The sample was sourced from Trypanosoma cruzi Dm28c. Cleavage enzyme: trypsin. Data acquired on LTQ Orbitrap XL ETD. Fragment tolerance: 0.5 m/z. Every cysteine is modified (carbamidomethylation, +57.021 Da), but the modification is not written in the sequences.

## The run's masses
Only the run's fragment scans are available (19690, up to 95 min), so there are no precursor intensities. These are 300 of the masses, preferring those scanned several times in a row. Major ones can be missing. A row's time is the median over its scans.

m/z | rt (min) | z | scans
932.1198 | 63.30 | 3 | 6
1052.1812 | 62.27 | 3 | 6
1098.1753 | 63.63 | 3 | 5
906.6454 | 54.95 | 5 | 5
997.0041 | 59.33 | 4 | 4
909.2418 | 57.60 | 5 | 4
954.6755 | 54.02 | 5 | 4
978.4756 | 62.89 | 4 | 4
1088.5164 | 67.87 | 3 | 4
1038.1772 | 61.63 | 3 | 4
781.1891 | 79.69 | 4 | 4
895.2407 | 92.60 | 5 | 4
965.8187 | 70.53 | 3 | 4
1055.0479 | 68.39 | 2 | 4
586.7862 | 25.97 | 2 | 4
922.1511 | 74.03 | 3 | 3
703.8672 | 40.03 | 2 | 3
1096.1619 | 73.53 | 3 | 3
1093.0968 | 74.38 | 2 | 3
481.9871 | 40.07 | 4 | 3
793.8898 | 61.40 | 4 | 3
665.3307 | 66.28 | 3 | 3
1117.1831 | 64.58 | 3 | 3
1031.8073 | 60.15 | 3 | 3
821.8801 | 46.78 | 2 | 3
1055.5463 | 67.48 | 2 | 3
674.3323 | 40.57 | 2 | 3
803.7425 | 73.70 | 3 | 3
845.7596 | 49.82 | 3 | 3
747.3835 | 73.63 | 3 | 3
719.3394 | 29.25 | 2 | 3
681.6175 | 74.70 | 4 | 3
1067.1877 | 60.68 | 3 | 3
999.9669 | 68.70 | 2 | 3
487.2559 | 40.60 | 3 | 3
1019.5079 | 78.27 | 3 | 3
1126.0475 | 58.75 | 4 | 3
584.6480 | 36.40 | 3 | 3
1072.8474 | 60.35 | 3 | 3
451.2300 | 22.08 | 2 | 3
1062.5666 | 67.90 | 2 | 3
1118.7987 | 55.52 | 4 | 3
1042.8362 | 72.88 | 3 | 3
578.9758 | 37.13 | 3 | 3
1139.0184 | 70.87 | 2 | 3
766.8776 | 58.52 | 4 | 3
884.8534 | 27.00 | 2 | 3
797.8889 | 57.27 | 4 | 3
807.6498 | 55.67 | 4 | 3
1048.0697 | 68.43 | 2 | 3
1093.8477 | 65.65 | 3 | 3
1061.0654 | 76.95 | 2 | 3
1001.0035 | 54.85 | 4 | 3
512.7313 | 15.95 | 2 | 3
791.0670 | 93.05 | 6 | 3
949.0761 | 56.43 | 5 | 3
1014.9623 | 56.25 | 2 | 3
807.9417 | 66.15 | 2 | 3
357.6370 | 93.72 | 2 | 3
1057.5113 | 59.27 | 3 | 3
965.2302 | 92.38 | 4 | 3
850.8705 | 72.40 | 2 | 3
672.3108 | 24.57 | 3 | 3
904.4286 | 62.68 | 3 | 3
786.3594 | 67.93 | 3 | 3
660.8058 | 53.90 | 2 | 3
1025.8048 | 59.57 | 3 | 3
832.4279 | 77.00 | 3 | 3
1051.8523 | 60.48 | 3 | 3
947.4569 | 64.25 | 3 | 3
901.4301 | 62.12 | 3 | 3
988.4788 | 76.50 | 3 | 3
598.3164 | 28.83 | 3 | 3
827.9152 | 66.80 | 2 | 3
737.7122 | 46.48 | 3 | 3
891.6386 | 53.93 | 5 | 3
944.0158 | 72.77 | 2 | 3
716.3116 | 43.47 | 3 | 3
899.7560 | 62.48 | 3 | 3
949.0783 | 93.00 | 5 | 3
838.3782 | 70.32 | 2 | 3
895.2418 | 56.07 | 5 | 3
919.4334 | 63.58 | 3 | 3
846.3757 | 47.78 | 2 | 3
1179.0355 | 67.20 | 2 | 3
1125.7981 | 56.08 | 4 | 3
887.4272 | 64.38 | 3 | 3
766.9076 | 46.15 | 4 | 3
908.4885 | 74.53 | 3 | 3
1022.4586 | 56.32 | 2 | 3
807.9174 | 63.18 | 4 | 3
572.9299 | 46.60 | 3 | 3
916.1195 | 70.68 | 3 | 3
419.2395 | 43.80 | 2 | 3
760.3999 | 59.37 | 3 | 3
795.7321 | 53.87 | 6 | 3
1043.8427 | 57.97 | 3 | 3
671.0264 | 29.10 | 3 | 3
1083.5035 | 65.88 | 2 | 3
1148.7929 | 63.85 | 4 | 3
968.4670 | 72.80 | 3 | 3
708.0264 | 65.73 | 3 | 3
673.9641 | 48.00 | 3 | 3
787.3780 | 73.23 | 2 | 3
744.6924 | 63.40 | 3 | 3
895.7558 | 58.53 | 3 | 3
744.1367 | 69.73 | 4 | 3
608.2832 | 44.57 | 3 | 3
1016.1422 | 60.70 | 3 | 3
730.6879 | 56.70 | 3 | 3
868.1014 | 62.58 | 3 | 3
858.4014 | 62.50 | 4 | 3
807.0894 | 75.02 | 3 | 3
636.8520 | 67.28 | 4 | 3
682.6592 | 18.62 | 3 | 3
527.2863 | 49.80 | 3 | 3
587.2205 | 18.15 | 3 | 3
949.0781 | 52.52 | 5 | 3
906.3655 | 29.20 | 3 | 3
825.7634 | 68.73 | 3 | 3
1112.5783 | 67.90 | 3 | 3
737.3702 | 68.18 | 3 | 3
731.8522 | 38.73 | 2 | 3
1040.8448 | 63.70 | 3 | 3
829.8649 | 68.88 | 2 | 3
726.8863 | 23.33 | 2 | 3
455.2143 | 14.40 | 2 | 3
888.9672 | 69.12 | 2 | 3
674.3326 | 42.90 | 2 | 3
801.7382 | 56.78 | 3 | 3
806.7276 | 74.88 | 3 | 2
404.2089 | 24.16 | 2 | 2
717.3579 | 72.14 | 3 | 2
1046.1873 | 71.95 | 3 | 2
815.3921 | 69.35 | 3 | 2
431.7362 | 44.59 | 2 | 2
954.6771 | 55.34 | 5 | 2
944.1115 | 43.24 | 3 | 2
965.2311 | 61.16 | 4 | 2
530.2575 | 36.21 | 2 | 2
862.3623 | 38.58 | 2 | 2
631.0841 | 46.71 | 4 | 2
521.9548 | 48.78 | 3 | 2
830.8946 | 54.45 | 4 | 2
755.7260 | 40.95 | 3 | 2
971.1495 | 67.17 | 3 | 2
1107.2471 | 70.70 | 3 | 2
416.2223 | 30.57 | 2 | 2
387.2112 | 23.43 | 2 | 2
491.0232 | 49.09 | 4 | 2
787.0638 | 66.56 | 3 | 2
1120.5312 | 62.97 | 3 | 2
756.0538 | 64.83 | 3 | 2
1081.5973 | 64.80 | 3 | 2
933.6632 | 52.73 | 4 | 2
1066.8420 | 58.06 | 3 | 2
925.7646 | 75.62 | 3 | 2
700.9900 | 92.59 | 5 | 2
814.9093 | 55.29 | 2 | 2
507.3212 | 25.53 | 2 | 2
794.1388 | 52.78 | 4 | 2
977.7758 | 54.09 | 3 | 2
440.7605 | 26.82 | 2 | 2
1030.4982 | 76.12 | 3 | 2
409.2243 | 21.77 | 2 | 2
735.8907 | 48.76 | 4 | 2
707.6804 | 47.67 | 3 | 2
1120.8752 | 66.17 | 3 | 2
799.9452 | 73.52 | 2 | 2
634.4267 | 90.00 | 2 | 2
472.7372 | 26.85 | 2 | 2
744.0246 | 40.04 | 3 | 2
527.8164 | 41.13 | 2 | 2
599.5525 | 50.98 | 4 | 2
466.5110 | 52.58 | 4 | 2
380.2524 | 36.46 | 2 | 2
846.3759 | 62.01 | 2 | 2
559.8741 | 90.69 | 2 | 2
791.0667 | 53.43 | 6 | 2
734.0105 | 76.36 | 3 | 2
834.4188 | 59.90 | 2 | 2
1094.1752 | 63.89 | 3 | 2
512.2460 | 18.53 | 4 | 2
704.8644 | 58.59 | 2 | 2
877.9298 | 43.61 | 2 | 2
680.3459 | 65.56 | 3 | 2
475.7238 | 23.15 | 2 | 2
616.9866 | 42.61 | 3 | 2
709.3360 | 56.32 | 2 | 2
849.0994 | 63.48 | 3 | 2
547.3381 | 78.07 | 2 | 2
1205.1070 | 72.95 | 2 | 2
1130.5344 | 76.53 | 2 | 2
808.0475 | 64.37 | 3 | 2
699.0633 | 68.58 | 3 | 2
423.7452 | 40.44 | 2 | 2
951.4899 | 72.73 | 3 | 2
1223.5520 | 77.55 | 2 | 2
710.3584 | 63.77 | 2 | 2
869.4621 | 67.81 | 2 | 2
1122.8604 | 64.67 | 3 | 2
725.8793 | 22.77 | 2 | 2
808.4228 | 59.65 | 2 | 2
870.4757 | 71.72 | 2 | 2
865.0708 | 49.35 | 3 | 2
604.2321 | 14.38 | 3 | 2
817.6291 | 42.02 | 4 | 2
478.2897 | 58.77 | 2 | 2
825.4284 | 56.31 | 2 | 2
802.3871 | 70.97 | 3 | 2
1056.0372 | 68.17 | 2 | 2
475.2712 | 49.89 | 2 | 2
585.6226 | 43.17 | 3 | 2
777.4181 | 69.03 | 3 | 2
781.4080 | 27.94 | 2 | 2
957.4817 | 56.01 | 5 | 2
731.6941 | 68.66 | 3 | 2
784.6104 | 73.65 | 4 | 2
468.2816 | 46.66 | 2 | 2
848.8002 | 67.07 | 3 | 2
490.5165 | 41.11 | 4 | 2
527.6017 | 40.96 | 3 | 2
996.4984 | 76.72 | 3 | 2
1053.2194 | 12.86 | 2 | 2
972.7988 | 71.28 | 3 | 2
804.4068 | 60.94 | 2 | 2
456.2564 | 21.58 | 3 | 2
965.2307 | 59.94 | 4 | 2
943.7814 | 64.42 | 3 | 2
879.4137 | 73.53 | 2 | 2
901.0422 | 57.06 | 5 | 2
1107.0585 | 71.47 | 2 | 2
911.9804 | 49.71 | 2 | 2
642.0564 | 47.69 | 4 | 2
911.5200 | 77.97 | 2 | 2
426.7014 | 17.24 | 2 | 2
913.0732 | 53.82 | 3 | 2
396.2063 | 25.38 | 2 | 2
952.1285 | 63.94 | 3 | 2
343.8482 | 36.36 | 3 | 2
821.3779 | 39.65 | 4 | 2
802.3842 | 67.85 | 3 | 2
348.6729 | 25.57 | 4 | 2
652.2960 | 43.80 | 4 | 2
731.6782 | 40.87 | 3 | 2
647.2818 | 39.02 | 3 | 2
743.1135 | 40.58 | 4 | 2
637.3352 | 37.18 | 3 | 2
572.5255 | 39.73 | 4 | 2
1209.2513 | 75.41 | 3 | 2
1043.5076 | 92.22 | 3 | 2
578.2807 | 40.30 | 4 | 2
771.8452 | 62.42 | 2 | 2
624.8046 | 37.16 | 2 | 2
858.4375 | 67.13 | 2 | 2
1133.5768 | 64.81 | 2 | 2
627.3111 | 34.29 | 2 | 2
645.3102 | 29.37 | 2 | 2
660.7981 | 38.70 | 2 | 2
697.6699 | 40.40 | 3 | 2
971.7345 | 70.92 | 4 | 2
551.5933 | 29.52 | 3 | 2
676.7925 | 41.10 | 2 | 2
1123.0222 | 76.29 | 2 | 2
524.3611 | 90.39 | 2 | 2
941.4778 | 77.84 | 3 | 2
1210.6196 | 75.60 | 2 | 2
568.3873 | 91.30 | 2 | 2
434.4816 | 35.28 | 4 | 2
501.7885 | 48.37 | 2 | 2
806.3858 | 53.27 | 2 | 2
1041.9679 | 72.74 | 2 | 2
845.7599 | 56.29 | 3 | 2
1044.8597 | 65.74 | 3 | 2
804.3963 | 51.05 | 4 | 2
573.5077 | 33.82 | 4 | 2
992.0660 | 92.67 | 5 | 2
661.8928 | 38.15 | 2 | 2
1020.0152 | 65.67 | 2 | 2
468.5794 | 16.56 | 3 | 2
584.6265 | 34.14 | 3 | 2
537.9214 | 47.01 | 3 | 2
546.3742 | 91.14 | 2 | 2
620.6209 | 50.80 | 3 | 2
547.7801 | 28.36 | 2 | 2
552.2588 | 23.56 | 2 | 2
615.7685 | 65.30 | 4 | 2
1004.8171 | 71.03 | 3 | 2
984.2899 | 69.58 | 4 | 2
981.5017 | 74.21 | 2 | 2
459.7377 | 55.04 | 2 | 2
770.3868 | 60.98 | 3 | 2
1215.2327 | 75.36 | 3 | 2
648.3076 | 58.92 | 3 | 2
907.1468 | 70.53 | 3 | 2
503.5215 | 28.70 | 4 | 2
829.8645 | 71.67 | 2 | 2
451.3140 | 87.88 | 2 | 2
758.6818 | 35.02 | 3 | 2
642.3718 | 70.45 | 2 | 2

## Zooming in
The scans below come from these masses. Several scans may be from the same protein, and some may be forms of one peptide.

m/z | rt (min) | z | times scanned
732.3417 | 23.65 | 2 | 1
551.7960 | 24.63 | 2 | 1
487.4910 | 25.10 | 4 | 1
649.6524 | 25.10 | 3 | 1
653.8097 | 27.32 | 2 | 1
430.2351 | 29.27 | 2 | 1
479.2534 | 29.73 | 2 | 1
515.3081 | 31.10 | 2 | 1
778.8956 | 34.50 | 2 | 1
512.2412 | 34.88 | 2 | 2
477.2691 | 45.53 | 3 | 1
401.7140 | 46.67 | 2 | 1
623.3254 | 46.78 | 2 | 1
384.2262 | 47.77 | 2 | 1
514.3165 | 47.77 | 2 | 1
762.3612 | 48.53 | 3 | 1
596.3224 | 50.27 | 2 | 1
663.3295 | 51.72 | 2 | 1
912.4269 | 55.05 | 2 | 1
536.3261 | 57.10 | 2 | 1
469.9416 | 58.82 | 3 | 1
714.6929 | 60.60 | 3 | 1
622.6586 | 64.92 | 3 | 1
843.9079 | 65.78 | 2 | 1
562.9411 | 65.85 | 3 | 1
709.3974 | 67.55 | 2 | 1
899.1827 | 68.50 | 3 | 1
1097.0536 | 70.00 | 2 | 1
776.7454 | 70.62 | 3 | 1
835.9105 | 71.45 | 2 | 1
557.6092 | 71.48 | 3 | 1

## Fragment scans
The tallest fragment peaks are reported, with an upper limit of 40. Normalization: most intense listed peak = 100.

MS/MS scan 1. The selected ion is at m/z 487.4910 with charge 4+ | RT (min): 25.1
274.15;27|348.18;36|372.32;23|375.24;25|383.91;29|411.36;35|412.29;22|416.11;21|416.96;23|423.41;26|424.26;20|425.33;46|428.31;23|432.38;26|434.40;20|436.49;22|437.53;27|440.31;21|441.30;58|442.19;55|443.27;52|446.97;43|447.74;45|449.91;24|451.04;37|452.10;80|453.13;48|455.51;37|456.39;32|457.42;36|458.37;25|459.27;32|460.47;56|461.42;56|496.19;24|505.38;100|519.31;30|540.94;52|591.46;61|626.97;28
Best match: SVHANADATAPHNAASTGVR
Conf.: 0.90
Other contenders: -
Source protein: Uncharacterized protein (TCDM_08375, V5ASD7)
Explained peaks: 274.15 -> y2 | 348.18 -> b7(2+) | 383.91 -> b8(2+) | 432.38 -> y4 | 434.40 -> b9(2+) | 505.38 -> y10(2+) | 519.31 -> y5 | 540.94 -> y11(2+) | 591.46 -> y12(2+) | 626.97 -> y13(2+)

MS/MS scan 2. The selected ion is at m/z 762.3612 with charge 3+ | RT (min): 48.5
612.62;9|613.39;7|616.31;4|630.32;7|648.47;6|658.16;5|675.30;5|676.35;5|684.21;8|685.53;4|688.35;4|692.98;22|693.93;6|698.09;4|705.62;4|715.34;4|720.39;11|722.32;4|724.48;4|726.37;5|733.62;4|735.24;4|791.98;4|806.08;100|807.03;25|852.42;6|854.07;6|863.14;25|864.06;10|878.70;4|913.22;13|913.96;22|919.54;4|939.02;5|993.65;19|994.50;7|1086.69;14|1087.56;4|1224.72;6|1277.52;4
Best match: LGECTNPECPFQHVIQVEK
Conf.: 0.99
Other contenders: -
Source protein: Cleavage and polyadenylation specificity factor 30 kDa subunit (TCDM_08235, V5D8L4)
Explained peaks: 612.62 -> y10(2+) | 616.31 -> y5 | 675.30 -> b6 | 692.98 -> y11(2+) | 715.34 -> y6 | 806.08 -> y13(2+) | 852.42 -> y7 | 863.14 -> y14(2+) | 913.22 -> y15(2+) | 993.65 -> y16(2+) | 1086.69 -> y18(2+) | 1224.72 -> y10

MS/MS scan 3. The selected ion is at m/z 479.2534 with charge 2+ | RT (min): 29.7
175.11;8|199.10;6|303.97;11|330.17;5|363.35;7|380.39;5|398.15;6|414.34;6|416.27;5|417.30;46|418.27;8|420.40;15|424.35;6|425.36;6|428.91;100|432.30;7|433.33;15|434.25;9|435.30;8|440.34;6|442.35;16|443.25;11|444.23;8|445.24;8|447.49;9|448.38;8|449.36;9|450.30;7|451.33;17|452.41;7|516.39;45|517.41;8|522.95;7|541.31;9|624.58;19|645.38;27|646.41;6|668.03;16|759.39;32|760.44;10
Best match: TPNEVIER
Conf.: 0.99
Other contenders: -
Source protein: Delta-9 desaturase (9des, G8FL60)
Explained peaks: 175.11 -> y1 | 199.10 -> b2 | 380.39 -> y6(2+) | 417.30 -> y3 | 418.27 -> y3 isotope | 424.35 -> b4-H2O | 428.91 -> y7(2+) | 442.35 -> b4 | 516.39 -> y4 | 517.41 -> y4 isotope | 541.31 -> b5 | 645.38 -> y5 | 646.41 -> y5 isotope | 759.39 -> y6 | 760.44 -> y6 isotope

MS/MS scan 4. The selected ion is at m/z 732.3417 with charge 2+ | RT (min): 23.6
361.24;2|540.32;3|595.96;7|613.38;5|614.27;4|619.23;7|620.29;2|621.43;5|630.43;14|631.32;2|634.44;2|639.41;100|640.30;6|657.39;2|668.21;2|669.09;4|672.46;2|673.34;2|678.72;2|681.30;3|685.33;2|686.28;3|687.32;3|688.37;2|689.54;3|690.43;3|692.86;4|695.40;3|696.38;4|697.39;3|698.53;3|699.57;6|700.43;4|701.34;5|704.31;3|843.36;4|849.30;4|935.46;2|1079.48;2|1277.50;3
Best match: SVPTGSGYTHSNEK
Conf.: 0.90
Other contenders: -
Source protein: Delta-9 desaturase (9des, G8FL60)
Explained peaks: 540.32 -> y10(2+) | 630.43 -> y12-H2O(2+) | 639.41 -> y12(2+) | 935.46 -> y8 | 1079.48 -> y10 | 1277.50 -> y12

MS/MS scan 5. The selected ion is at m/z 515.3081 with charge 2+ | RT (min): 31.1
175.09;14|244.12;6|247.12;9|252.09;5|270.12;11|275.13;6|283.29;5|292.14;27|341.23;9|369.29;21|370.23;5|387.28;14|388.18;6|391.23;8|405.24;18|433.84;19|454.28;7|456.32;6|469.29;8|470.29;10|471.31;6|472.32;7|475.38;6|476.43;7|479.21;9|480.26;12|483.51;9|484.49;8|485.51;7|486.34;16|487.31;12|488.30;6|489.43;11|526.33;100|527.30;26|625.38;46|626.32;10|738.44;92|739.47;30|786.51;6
Best match: YKLVPGQPK
Conf.: 0.99
Other contenders: -
Source protein: Glycosomal membrane protein (TCDM_14211, V5BEE7)
Explained peaks: 244.12 -> y2 | 275.13 -> b2-NH3 | 292.14 -> b2 | 387.28 -> b3-H2O | 405.24 -> b3 | 486.34 -> b4-H2O | 526.33 -> y5 | 527.30 -> y5 isotope | 625.38 -> y6 | 626.32 -> y6 isotope | 738.44 -> y7 | 739.47 -> y7 isotope | 786.51 -> b7

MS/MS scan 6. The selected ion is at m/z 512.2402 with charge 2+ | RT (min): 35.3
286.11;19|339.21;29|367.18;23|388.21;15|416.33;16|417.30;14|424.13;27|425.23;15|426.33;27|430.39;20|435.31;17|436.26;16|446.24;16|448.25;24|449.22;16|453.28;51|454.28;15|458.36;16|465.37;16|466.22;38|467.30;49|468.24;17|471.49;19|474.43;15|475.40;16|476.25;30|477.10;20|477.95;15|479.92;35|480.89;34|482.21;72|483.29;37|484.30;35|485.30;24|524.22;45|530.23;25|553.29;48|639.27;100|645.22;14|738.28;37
Best match: EGVVDAYDR
Conf.: 0.90
Other contenders: -
Source protein: Uncharacterized protein (TCDM_10089, V5B3U5)
Explained peaks: 286.11 -> b3 | 367.18 -> b4-H2O | 453.28 -> y3 | 454.28 -> y3 isotope | 482.21 -> b5-H2O | 524.22 -> y4 | 553.29 -> b6-H2O | 639.27 -> y5 | 738.28 -> y6

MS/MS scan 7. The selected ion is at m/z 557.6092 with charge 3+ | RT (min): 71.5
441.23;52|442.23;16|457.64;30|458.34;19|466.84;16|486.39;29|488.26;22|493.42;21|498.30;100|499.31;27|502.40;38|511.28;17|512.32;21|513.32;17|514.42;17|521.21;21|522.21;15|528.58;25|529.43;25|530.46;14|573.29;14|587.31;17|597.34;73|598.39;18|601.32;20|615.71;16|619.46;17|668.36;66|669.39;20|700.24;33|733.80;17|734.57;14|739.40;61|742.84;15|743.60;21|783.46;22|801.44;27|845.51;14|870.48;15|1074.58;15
Best match: DASDVLVTMAAVGYMK
Conf.: 0.99
Other contenders: -
Source protein: Glycosomal membrane protein (TCDM_14211, V5BEE7)
Explained peaks: 441.23 -> y3 | 442.23 -> y3 isotope | 466.84 -> b9(2+) | 486.39 -> y9(2+) | 488.26 -> b5 | 493.42 -> b10-H2O(2+) | 498.30 -> y4 | 499.31 -> y4 isotope | 502.40 -> b10(2+) | 573.29 -> a6 | 587.31 -> b12(2+) | 597.34 -> y5 | 598.39 -> y5 isotope | 601.32 -> b6 | 668.36 -> y6 | 669.39 -> y6 isotope | 700.24 -> b7 | 739.40 -> y7 | 742.84 -> y14(2+) | 783.46 -> b8-H2O | 801.44 -> b8 | 870.48 -> y8 | 1074.58 -> b11

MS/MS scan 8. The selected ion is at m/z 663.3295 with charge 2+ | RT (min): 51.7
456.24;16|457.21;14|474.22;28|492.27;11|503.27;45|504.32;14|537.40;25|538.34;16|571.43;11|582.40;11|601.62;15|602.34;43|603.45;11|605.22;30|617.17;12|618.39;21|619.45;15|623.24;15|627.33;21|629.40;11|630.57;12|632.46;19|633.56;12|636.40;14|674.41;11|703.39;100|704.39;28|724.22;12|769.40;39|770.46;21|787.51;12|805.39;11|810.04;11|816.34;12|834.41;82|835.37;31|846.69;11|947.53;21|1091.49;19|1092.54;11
Best match: SFGSLMTVDNVR
Conf.: 0.99
Other contenders: -
Source protein: Thiolase protein-like protein (TCDM_04889, V5BK66)
Explained peaks: 474.22 -> b5-H2O | 492.27 -> b5 | 503.27 -> y4 | 504.32 -> y4 isotope | 602.34 -> y5 | 603.45 -> y5 isotope | 605.22 -> b6-H2O | 623.24 -> b6 | 703.39 -> y6 | 704.39 -> y6 isotope | 724.22 -> b7 | 805.39 -> b8-H2O | 834.41 -> y7 | 835.37 -> y7 isotope | 947.53 -> y8 | 1091.49 -> y10 | 1092.54 -> y10 isotope

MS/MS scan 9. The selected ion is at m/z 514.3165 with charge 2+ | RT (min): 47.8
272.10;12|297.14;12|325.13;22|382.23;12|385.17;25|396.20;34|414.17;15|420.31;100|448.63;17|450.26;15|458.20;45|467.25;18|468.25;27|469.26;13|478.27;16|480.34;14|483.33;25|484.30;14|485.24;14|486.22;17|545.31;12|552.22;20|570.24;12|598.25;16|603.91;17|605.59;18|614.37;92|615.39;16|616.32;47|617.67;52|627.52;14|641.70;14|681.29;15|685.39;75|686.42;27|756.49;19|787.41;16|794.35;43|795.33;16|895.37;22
Best match: LGTAAVGGLLR
Conf.: 0.98
Other contenders: -
Source protein: Thiolase protein-like protein (TCDM_04889, V5BK66)
Explained peaks: 272.10 -> b3 | 325.13 -> b4-H2O | 396.20 -> b5-H2O | 414.17 -> b5 | 458.20 -> y4 | 552.22 -> b7-H2O | 570.24 -> b7 | 614.37 -> y6 | 615.39 -> y6 isotope | 685.39 -> y7 | 686.42 -> y7 isotope | 756.49 -> y8

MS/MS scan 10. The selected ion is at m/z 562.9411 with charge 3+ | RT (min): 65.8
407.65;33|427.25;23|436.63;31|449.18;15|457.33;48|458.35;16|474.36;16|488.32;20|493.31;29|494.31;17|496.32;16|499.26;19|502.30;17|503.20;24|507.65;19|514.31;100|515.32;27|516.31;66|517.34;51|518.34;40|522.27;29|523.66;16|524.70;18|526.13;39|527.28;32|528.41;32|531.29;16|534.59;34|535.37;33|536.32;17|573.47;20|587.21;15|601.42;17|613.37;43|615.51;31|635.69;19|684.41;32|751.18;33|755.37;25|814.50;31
Relative to scan 7, the neutral mass is about 16.00 Da heavier. The peaks in common include scan 7's b5, b6 and b10(2+). Shifted by that mass: that scan's y3 to 457.33, y4 to 514.31, y5 to 613.37, y6 to 684.41, y7 to 755.37.
Best match: DASDVLVTMAAVGYM[Oxidation]K
Conf.: 0.99
Other contenders: -
Source protein: Glycosomal membrane protein (TCDM_14211, V5BEE7)
Explained peaks: 457.33 -> y3 | 458.35 -> y3 isotope | 488.32 -> b5 | 493.31 -> b10-H2O(2+) | 496.32 -> y4-H2O | 502.30 -> b10(2+) | 514.31 -> y4 | 515.32 -> y4 isotope | 601.42 -> b6 | 613.37 -> y5 | 684.41 -> y6 | 751.18 -> y14(2+) | 755.37 -> y7

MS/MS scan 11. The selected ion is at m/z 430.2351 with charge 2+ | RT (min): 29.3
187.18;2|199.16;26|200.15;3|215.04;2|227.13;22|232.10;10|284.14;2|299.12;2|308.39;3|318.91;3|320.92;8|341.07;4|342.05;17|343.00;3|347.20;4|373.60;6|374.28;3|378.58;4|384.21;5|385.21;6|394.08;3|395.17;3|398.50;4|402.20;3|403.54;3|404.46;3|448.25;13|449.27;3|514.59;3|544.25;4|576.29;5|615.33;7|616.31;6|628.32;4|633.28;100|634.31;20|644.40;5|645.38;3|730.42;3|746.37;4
Best match: LLGQTDGR
Conf.: 0.99
Other contenders: -
Source protein: Glycosomal membrane protein (TCDM_14211, V5BEE7)
Explained peaks: 199.16 -> a2 | 227.13 -> b2 | 232.10 -> y2 | 284.14 -> b3 | 347.20 -> y3 | 384.21 -> a4 | 395.17 -> b4-NH3 | 448.25 -> y4 | 449.27 -> y4 isotope | 576.29 -> y5 | 615.33 -> y6-H2O | 628.32 -> b6 | 633.28 -> y6 | 634.31 -> y6 isotope | 746.37 -> y7

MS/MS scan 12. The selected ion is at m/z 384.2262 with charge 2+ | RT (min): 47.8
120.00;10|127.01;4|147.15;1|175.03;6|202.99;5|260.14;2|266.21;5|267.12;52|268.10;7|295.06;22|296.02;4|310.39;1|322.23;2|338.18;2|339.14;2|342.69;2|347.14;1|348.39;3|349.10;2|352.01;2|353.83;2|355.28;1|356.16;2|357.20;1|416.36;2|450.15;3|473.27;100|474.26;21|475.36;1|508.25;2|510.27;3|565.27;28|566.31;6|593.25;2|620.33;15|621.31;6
Best match: FFGGVLK
Conf.: 0.95
Other contenders: -
Source protein: Glycosomal membrane protein (TCDM_14211, V5BEE7)
Explained peaks: 267.12 -> a2 | 295.06 -> b2 | 473.27 -> y5 | 474.26 -> y5 isotope | 508.25 -> b5 | 620.33 -> y6 | 621.31 -> b6

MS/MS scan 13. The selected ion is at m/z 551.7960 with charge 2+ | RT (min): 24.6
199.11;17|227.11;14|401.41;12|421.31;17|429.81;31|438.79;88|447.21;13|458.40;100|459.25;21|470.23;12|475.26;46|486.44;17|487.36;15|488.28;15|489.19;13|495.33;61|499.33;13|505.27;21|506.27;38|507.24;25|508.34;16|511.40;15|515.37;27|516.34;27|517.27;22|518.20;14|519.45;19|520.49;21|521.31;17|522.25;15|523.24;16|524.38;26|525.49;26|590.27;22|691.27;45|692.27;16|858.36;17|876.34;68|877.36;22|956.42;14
Against scan 11, this peptide measures about 243.12 Da heavier. Recurring here: that scan's b2. Shifted by that mass: scan 11's y2 to 475.26 (y4 here), y3 to 590.27 (y5 here), y4 to 691.27 (y6 here), y6 to 876.34 (y8 here).
Best match: LLGQTDGRDK
Conf.: 0.99
Other contenders: -
Source protein: Glycosomal membrane protein (TCDM_14211, V5BEE7)
Explained peaks: 199.11 -> a2 | 227.11 -> b2 | 421.31 -> b8(2+) | 429.81 -> y8-H2O(2+) | 438.79 -> y8(2+) | 475.26 -> y4 | 495.33 -> y9(2+) or b5-H2O | 590.27 -> y5 | 691.27 -> y6 | 692.27 -> y6 isotope | 858.36 -> y8-H2O | 876.34 -> y8 | 877.36 -> y8 isotope | 956.42 -> b9

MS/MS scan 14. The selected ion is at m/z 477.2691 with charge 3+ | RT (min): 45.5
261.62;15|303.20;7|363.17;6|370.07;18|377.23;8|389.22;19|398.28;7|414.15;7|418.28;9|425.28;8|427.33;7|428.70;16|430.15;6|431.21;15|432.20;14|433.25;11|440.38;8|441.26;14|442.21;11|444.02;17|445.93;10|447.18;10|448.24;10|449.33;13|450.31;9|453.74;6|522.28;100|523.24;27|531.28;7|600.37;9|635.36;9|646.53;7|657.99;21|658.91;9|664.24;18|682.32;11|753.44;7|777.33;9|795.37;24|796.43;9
Best match: HSLGAESLIPHLR
Conf.: 0.99
Other contenders: -
Source protein: Delta-9 desaturase (9des, G8FL60)
Explained peaks: 261.62 -> y4(2+) | 377.23 -> b4-H2O | 389.22 -> b8-H2O(2+) | 398.28 -> b8(2+) | 418.28 -> y7(2+) | 425.28 -> y3 | 445.93 -> b9-H2O(2+) | 522.28 -> y4 | 523.24 -> y4 isotope | 635.36 -> y5 | 664.24 -> b7-H2O | 682.32 -> b7 | 777.33 -> b8-H2O | 795.37 -> b8 | 796.43 -> b8 isotope

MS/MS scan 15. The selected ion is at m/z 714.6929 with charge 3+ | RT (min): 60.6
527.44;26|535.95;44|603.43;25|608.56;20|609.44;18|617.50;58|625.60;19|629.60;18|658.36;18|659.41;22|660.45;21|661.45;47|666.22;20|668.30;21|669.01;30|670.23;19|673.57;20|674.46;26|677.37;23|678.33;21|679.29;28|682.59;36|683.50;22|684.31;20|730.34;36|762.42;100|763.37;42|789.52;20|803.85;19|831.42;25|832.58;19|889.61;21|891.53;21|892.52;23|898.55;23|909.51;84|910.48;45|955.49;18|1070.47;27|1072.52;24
Best match: LNFHFAPNEYFTNTVLSK
Conf.: 0.90
Other contenders: -
Source protein: Nucleosome assembly protein-like protein (TCDM_03108, V5BUC1)
Explained peaks: 535.95 -> b9(2+) | 617.50 -> b10(2+) | 658.36 -> y11(2+) | 659.41 -> b5 | 661.45 -> y6 | 730.34 -> b6 | 762.42 -> y7 | 763.37 -> y7 isotope | 789.52 -> b13-H2O(2+) | 898.55 -> b15(2+) | 909.51 -> y8 | 910.48 -> y8 isotope | 1070.47 -> b9 | 1072.52 -> y9

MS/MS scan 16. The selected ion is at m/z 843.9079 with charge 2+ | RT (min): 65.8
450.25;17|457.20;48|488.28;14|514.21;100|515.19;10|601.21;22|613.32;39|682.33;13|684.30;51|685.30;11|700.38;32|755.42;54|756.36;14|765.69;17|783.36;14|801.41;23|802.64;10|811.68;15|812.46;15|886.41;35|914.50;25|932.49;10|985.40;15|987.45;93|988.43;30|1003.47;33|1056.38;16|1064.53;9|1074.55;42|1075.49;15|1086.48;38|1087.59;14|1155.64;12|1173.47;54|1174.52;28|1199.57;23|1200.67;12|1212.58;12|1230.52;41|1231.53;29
The same neutral mass as scan 10, at another charge and at about the same time. Shared peaks include scan 10's b5, b6, y3, y4, y5, y6 and y7.
Best match: DASDVLVTMAAVGYM[Oxidation]K
Conf.: 0.99
Other contenders: -
Source protein: Glycosomal membrane protein (TCDM_14211, V5BEE7)
Explained peaks: 457.20 -> y3 | 488.28 -> b5 | 514.21 -> y4 | 515.19 -> y4 isotope | 601.21 -> b6 | 613.32 -> y5 | 682.33 -> b7-H2O | 684.30 -> y6 | 685.30 -> y6 isotope | 700.38 -> b7 | 755.42 -> y7 | 756.36 -> y7 isotope | 783.36 -> b8-H2O | 801.41 -> b8 | 886.41 -> y8 | 914.50 -> b9-H2O | 932.49 -> b9 | 985.40 -> b10-H2O | 987.45 -> y9 | 988.43 -> y9 isotope | 1003.47 -> b10 | 1074.55 -> b11 | 1075.49 -> b11 isotope | 1086.48 -> y10 | 1087.59 -> y10 isotope | 1155.64 -> b12-H2O | 1173.47 -> b12 | 1174.52 -> b12 isotope | 1199.57 -> y11 | 1200.67 -> y11 isotope | 1212.58 -> b13-H2O | 1230.52 -> b13 | 1231.53 -> b13 isotope

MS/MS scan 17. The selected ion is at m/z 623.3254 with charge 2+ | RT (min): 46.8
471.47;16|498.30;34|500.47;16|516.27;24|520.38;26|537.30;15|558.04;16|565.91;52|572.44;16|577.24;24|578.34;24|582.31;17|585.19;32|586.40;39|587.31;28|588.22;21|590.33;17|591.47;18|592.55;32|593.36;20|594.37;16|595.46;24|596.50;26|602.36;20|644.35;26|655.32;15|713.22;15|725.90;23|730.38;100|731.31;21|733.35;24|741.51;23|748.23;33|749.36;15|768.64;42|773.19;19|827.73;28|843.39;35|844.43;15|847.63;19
Best match: MGTLLQPMAQR
Conf.: 0.98
Other contenders: -
Source protein: Eukaryotic translation initiation factor 3 subunit h (TCDM_01711, V5BNS6)
Explained peaks: 498.30 -> b5-H2O | 516.27 -> b5 | 558.04 -> y10(2+) | 602.36 -> y5 | 644.35 -> b6 | 730.38 -> y6 | 731.31 -> y6 isotope | 843.39 -> y7 | 844.43 -> y7 isotope

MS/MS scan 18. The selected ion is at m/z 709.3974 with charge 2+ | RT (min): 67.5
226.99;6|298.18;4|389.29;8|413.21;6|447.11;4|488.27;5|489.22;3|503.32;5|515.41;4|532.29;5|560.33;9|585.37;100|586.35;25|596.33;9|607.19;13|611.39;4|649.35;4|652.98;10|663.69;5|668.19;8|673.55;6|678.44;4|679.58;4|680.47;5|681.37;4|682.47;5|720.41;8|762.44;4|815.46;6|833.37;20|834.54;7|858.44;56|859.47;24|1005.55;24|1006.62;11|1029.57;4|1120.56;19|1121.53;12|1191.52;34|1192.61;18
Best match: LLADFCLPVTLR
Conf.: 0.99
Other contenders: -
Source protein: Thioredoxin (TCDM_04728, V5BFX1)
Explained peaks: 298.18 -> b3 | 389.29 -> y3 | 413.21 -> b4 | 488.27 -> y4 | 503.32 -> y8(2+) | 532.29 -> a5 | 560.33 -> b5 | 585.37 -> y5 | 586.35 -> y5 isotope | 596.33 -> y10(2+) | 652.98 -> y11(2+) | 680.47 -> y6-H2O | 720.41 -> b6 | 815.46 -> b7-H2O | 833.37 -> b7 | 834.54 -> b7 isotope | 858.44 -> y7 | 859.47 -> y7 isotope | 1005.55 -> y8 | 1006.62 -> y8 isotope | 1029.57 -> b9 | 1120.56 -> y9 | 1121.53 -> y9 isotope | 1191.52 -> y10 | 1192.61 -> y10 isotope

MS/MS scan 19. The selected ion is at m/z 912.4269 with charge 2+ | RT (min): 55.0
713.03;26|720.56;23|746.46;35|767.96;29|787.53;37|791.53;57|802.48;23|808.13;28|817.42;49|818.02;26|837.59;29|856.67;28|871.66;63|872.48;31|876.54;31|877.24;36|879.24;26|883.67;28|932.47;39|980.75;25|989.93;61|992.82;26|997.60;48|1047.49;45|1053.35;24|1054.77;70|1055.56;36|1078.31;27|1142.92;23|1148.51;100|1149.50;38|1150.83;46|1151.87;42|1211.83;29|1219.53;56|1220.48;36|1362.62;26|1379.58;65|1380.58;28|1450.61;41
Best match: FLLACATDDADNLDAAK
Conf.: 0.99
Other contenders: -
Source protein: Thioredoxin (TCDM_04728, V5BFX1)
Explained peaks: 746.46 -> y7 | 817.42 -> y8 | 932.47 -> y9 | 1047.49 -> y10 | 1148.51 -> y11 | 1149.50 -> y11 isotope | 1219.53 -> y12 | 1220.48 -> y12 isotope | 1362.62 -> y13-NH3 | 1379.58 -> y13 | 1380.58 -> y13 isotope | 1450.61 -> y14

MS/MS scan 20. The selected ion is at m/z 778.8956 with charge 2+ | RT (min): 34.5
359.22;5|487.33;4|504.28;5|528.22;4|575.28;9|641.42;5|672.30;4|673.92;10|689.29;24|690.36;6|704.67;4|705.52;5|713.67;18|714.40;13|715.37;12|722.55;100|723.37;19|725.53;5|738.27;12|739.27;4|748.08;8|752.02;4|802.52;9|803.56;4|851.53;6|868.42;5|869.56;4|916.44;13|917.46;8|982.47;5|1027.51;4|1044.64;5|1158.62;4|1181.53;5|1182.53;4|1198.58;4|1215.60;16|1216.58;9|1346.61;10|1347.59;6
Best match: IPMGNQNLNAQQTK
Conf.: 0.99
Other contenders: -
Source protein: Uncharacterized protein (TCDM_08375, V5ASD7)
Explained peaks: 359.22 -> y3-NH3 | 487.33 -> y4-NH3 | 504.28 -> y4 | 575.28 -> y5 | 641.42 -> b6 | 672.30 -> y6-NH3 | 673.92 -> y12(2+) | 689.29 -> y6 | 690.36 -> y6 isotope | 722.55 -> y13(2+) | 738.27 -> b7-NH3 | 739.27 -> b7-NH3 isotope | 802.52 -> y7 | 803.56 -> y7 isotope | 851.53 -> b8-NH3 | 868.42 -> b8 | 916.44 -> y8 | 917.46 -> y8 isotope | 982.47 -> b9 | 1027.51 -> y9-NH3 | 1044.64 -> y9 | 1158.62 -> y10 | 1181.53 -> b11 | 1182.53 -> b11 isotope | 1198.58 -> y11-NH3 | 1215.60 -> y11 | 1216.58 -> y11 isotope | 1346.61 -> y12 | 1347.59 -> y12 isotope

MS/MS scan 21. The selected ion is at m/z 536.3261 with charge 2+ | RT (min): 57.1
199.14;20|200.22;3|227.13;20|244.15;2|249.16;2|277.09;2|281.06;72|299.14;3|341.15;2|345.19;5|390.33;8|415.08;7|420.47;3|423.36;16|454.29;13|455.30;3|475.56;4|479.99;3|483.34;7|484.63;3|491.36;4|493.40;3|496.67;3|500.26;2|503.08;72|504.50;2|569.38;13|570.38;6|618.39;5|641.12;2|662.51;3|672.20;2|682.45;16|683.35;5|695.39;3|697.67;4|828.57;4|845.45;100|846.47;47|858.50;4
Best match: LIYLDPLPK
Conf.: 0.99
Other contenders: -
Source protein: Uncharacterized protein (TCDM_08375, V5ASD7)
Explained peaks: 199.14 -> a2 | 227.13 -> b2 | 244.15 -> y2 | 390.33 -> b3 | 423.36 -> y7(2+) | 454.29 -> y4 | 455.30 -> y4 isotope | 479.99 -> y8(2+) | 503.08 -> b4 | 569.38 -> y5 | 570.38 -> y5 isotope | 618.39 -> b5 | 682.45 -> y6 | 683.35 -> y6 isotope | 845.45 -> y7 | 846.47 -> y7 isotope

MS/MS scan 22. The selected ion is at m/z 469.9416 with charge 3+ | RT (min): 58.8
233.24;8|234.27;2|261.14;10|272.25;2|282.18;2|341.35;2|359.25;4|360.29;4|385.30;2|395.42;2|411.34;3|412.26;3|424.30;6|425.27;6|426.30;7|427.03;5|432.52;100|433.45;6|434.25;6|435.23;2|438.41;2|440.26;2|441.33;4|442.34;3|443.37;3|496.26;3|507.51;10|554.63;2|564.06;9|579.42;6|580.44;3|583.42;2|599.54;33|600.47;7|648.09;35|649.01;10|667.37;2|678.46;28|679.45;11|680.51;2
Best match: IPAIFAVLSHSPR
Conf.: 0.99
Other contenders: -
Source protein: Thioredoxin (TCDM_04728, V5BFX1)
Explained peaks: 233.24 -> y6(3+) | 272.25 -> y2 | 282.18 -> b3 | 359.25 -> y3 | 432.52 -> y12(3+) | 496.26 -> y4 | 507.51 -> y9(2+) | 564.06 -> y10(2+) | 583.42 -> y5 | 599.54 -> y11(2+) | 648.09 -> y12(2+) | 678.46 -> y6-H2O | 679.45 -> y6-H2O isotope

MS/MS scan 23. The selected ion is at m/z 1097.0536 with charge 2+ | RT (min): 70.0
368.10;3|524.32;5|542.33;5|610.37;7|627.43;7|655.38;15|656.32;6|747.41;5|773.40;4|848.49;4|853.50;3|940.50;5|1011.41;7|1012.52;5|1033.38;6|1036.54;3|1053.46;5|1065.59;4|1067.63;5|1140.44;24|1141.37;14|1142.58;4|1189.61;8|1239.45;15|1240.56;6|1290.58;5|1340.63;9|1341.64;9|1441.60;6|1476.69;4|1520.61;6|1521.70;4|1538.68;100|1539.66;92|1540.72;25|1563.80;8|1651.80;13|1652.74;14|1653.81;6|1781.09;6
Best match: LGELELPTTVEYTWEDVAK
Conf.: 0.99
Other contenders: -
Source protein: Delta-9 desaturase (9des, G8FL60)
Explained peaks: 524.32 -> b5-H2O | 542.33 -> b5 | 627.43 -> a6 | 655.38 -> b6 | 656.32 -> b6 isotope | 747.41 -> y6 | 848.49 -> y7 | 853.50 -> b8 | 1011.41 -> y8 | 1012.52 -> y8 isotope | 1036.54 -> b10-NH3 | 1053.46 -> b10 | 1140.44 -> y9 | 1141.37 -> y9 isotope | 1239.45 -> y10 | 1240.56 -> y10 isotope | 1340.63 -> y11 | 1341.64 -> y11 isotope | 1441.60 -> y12 | 1520.61 -> y13-H2O | 1538.68 -> y13 | 1539.66 -> y13 isotope | 1651.80 -> y14 | 1652.74 -> y14 isotope

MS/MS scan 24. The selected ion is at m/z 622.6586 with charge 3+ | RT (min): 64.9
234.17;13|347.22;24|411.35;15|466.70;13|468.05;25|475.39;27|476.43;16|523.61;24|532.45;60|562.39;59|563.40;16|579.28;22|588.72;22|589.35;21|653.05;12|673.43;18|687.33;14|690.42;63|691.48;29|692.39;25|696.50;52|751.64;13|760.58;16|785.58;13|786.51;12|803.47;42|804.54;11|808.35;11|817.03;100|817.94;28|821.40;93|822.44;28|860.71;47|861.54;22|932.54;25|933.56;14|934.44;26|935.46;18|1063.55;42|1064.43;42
Best match: SEWMRLIELCSKSVK
Conf.: 0.90
Other contenders: -
Source protein: TPR-repeat protein (TCDM_09879, V5B4A5)
Explained peaks: 411.35 -> y7(2+) | 523.61 -> b8(2+) or y9-H2O(2+) | 532.45 -> y9(2+) | 588.72 -> y10(2+) | 690.42 -> b5 | 691.48 -> b5 isotope | 803.47 -> b6 | 804.54 -> b6 isotope | 821.40 -> y7 | 822.44 -> y7 isotope | 860.71 -> b14(2+) | 1063.55 -> y9

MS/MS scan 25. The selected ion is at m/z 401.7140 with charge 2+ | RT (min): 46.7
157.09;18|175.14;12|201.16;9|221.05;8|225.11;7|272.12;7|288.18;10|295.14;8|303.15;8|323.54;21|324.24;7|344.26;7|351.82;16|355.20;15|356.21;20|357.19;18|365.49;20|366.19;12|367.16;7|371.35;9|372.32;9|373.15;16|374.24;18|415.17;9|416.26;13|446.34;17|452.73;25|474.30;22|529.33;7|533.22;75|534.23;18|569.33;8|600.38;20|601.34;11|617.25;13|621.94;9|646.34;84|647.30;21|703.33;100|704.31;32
Best match: unidentified

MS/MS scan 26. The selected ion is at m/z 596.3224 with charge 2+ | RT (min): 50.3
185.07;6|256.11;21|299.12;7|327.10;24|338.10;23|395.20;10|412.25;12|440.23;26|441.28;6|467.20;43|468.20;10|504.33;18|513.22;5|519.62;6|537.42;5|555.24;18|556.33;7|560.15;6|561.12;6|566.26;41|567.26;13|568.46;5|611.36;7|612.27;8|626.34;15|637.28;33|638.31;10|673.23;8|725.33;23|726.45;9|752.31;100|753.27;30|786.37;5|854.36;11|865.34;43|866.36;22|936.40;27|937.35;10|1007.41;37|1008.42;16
Best match: ALAALDAVEYR
Conf.: 0.99
Other contenders: -
Source protein: Glycosomal membrane protein (TCDM_14211, V5BEE7)
Explained peaks: 185.07 -> b2 | 256.11 -> b3 | 299.12 -> a4 | 327.10 -> b4 | 338.10 -> y2 | 412.25 -> a5 | 440.23 -> b5 | 441.28 -> b5 isotope | 467.20 -> y3 | 468.20 -> y3 isotope | 504.33 -> y9(2+) | 555.24 -> b6 | 556.33 -> b6 isotope | 566.26 -> y4 | 567.26 -> y4 isotope | 626.34 -> b7 | 637.28 -> y5 | 638.31 -> y5 isotope | 725.33 -> b8 | 726.45 -> b8 isotope | 752.31 -> y6 | 753.27 -> y6 isotope | 854.36 -> b9 | 865.34 -> y7 | 866.36 -> y7 isotope | 936.40 -> y8 | 937.35 -> y8 isotope | 1007.41 -> y9 | 1008.42 -> y9 isotope

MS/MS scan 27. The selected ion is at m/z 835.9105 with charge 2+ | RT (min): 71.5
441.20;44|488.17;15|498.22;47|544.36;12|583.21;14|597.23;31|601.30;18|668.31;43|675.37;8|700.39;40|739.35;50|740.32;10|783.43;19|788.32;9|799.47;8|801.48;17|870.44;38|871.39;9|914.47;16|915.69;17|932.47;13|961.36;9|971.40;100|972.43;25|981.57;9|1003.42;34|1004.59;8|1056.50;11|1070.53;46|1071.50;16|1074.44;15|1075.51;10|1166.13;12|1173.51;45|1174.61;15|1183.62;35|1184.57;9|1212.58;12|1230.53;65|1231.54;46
The same neutral mass as scan 7, at another charge and at about the same time. Shared peaks include that scan's b8, b11, y3, y4, y5, y6, y7 and y8.
Best match: DASDVLVTMAAVGYMK
Conf.: 0.99
Other contenders: -
Source protein: Glycosomal membrane protein (TCDM_14211, V5BEE7)
Explained peaks: 441.20 -> y3 | 488.17 -> b5 | 498.22 -> y4 | 583.21 -> b6-H2O | 597.23 -> y5 | 601.30 -> b6 | 668.31 -> y6 | 700.39 -> b7 | 739.35 -> y7 | 740.32 -> y7 isotope | 783.43 -> b8-H2O | 801.48 -> b8 | 870.44 -> y8 | 871.39 -> y8 isotope | 914.47 -> b9-H2O | 932.47 -> b9 | 971.40 -> y9 | 972.43 -> y9 isotope | 1003.42 -> b10 | 1004.59 -> b10 isotope | 1056.50 -> b11-H2O | 1070.53 -> y10 | 1071.50 -> y10 isotope | 1074.44 -> b11 | 1075.51 -> b11 isotope | 1173.51 -> b12 | 1174.61 -> b12 isotope | 1183.62 -> y11 | 1184.57 -> y11 isotope | 1212.58 -> b13-H2O | 1230.53 -> b13 | 1231.54 -> b13 isotope

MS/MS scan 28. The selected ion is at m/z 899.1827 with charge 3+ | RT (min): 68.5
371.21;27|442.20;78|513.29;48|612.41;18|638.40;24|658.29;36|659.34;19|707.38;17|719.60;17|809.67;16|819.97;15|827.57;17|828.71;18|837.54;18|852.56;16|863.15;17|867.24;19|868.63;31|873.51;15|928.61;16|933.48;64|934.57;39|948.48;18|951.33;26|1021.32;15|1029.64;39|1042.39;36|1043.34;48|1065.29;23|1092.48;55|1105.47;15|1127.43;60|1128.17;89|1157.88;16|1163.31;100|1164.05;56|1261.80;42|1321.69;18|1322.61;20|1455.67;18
Best match: ILPGSVAPVVPCGAPVIGLTNAVAAPVR
Conf.: 0.90
Other contenders: -
Source protein: Uncharacterized protein (TCDM_10089, V5B3U5)
Explained peaks: 371.21 -> y3 | 442.20 -> y4 | 513.29 -> y5 | 612.41 -> y6 | 638.40 -> b7 | 707.38 -> a8 | 933.48 -> b10 | 934.57 -> b10 isotope | 1029.64 -> y21(2+) | 1042.39 -> b22(2+) | 1065.29 -> y22(2+) | 1092.48 -> b23(2+) | 1127.43 -> b24(2+) | 1157.88 -> y24(2+) | 1163.31 -> b25(2+)

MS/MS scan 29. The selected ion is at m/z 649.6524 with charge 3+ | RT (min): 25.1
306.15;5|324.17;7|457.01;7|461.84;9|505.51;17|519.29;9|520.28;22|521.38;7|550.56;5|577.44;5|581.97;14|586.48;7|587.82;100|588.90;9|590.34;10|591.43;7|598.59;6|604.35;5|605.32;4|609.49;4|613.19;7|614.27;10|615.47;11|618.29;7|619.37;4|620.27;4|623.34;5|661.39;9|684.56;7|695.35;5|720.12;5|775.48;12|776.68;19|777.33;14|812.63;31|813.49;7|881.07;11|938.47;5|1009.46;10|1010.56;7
Best match: SVHANADATAPHNAASTGVR
Conf.: 0.99
Other contenders: -
Source protein: Uncharacterized protein (TCDM_08375, V5ASD7)
Explained peaks: 306.15 -> b3-H2O | 324.17 -> b3 | 505.51 -> y10(2+) | 519.29 -> y5 | 587.82 -> y18(3+) | 590.34 -> y6 | 661.39 -> y7 | 684.56 -> y14(2+) | 695.35 -> b7 | 720.12 -> y15(2+) | 775.48 -> y8 | 776.68 -> y16(2+) | 812.63 -> y17(2+) | 881.07 -> y18(2+) | 938.47 -> b10 | 1009.46 -> y10 | 1010.56 -> y10 isotope

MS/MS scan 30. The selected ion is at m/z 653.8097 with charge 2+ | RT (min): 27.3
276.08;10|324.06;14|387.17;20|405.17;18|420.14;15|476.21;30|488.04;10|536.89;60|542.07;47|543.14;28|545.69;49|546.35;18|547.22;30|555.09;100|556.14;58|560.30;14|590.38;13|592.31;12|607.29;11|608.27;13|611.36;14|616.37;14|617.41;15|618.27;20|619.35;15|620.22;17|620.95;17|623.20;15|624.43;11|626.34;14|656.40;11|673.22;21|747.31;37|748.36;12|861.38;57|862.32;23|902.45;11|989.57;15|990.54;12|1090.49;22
Best match: SETQNISAAEEK
Conf.: 0.99
Other contenders: -
Source protein: Delta-9 desaturase (9des, G8FL60)
Explained peaks: 276.08 -> y2 | 387.17 -> y3-H2O | 405.17 -> y3 | 476.21 -> y4 | 536.89 -> y10-H2O(2+) | 545.69 -> y10(2+) | 547.22 -> y5 | 560.30 -> b5 | 673.22 -> b6 | 747.31 -> y7 | 748.36 -> y7 isotope | 861.38 -> y8 | 862.32 -> y8 isotope | 902.45 -> b9 | 989.57 -> y9 | 990.54 -> y9 isotope | 1090.49 -> y10

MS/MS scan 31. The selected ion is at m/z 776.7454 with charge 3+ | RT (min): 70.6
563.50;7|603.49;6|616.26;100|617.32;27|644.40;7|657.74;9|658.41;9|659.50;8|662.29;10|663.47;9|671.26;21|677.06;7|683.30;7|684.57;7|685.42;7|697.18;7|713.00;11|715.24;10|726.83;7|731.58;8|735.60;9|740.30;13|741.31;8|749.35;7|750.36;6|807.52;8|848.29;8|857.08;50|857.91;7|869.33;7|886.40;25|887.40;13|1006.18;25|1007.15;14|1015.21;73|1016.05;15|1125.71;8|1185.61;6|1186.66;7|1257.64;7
Best match: DALPYVNSVLIASVNGVPADSAR
Conf.: 0.90
Other contenders: -
Source protein: Uncharacterized protein (TCDM_08375, V5ASD7)
Explained peaks: 616.26 -> y6 | 617.32 -> y6 isotope | 713.00 -> b14-H2O(2+) | 715.24 -> y7 | 807.52 -> b16(2+) | 857.08 -> b17(2+) | 869.33 -> y9-NH3 | 886.40 -> y9 | 887.40 -> y9 isotope | 1006.18 -> y20-H2O(2+) | 1015.21 -> y20(2+) | 1185.61 -> b11

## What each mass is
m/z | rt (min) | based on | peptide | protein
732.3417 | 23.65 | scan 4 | SVPTGSGYTHSNEK | 9des
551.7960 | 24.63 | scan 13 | LLGQTDGRDK | Glycosomal membrane protein (V5BEE7)
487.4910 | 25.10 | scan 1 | SVHANADATAPHNAASTGVR | Uncharacterized protein (V5ASD7)
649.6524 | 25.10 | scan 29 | SVHANADATAPHNAASTGVR | Uncharacterized protein (V5ASD7)
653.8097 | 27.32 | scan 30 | SETQNISAAEEK | 9des
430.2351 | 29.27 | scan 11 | LLGQTDGR | Glycosomal membrane protein (V5BEE7)
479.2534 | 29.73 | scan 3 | TPNEVIER | 9des
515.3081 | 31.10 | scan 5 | YKLVPGQPK | Glycosomal membrane protein (V5BEE7)
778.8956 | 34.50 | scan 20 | IPMGNQNLNAQQTK | Uncharacterized protein (V5ASD7)
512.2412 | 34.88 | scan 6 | EGVVDAYDR | Uncharacterized protein (V5B3U5)
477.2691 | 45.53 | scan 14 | HSLGAESLIPHLR | 9des
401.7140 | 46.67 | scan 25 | no label | -
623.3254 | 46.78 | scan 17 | MGTLLQPMAQR | Eukaryotic translation initiation factor 3 subunit h (V5BNS6)
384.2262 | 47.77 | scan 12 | FFGGVLK | Glycosomal membrane protein (V5BEE7)
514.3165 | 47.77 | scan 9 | LGTAAVGGLLR | Thiolase protein-like protein (V5BK66)
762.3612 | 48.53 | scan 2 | LGECTNPECPFQHVIQVEK | Cleavage and polyadenylation specificity factor 30 kDa subunit (V5D8L4)
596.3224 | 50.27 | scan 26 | ALAALDAVEYR | Glycosomal membrane protein (V5BEE7)
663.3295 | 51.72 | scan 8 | SFGSLMTVDNVR | Thiolase protein-like protein (V5BK66)
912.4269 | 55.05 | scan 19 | FLLACATDDADNLDAAK | Thioredoxin (V5BFX1)
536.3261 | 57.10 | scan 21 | LIYLDPLPK | Uncharacterized protein (V5ASD7)
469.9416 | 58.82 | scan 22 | IPAIFAVLSHSPR | Thioredoxin (V5BFX1)
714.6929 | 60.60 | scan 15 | LNFHFAPNEYFTNTVLSK | Nucleosome assembly protein-like protein (V5BUC1)
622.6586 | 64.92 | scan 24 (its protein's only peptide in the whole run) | SEWMRLIELCSKSVK | TPR-repeat protein (V5B4A5) (rests on one peptide)
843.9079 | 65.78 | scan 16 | DASDVLVTMAAVGYM[Oxidation]K | Glycosomal membrane protein (V5BEE7)
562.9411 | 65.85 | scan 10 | DASDVLVTMAAVGYM[Oxidation]K | Glycosomal membrane protein (V5BEE7)
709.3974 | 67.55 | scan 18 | LLADFCLPVTLR | Thioredoxin (V5BFX1)
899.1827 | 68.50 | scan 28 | ILPGSVAPVVPCGAPVIGLTNAVAAPVR | Uncharacterized protein (V5B3U5)
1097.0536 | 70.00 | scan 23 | LGELELPTTVEYTWEDVAK | 9des
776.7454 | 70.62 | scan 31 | DALPYVNSVLIASVNGVPADSAR | Uncharacterized protein (V5ASD7)
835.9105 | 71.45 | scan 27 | DASDVLVTMAAVGYMK | Glycosomal membrane protein (V5BEE7)
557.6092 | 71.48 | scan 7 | DASDVLVTMAAVGYMK | Glycosomal membrane protein (V5BEE7)

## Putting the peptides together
- Scans 1, 20, 21, 29 and 31: 4 peptides of Uncharacterized protein (TCDM_08375, V5ASD7). These scans cover residues 56-64, 80-102, 178-191 and 218-237 of its 260 residues.
- Scans 3, 4, 14, 23 and 30: 5 peptides of Delta-9 desaturase (9des, G8FL60). These scans cover residues 7-18, 301-308, 329-347, 368-381 and 414-426 of its 433 residues.
- Scans 5, 7, 10, 11, 12, 13, 16, 26 and 27: 6 peptides of Glycosomal membrane protein (TCDM_14211, V5BEE7). These scans cover residues 10-19, 23-40, 112-120 and 173-188 of its 218 residues.
- Scans 6 and 28: 2 peptides of Uncharacterized protein (TCDM_10089, V5B3U5). These scans cover residues 67-75 and 165-192 of its 276 residues.
- Scans 8 and 9: 2 peptides of Thiolase protein-like protein (TCDM_04889, V5BK66). These scans cover residues 25-47 of its 447 residues.
- Scans 18, 19 and 22: 3 peptides of Thioredoxin (TCDM_04728, V5BFX1). These scans cover residues 192-204, 261-277 and 318-329 of its 441 residues.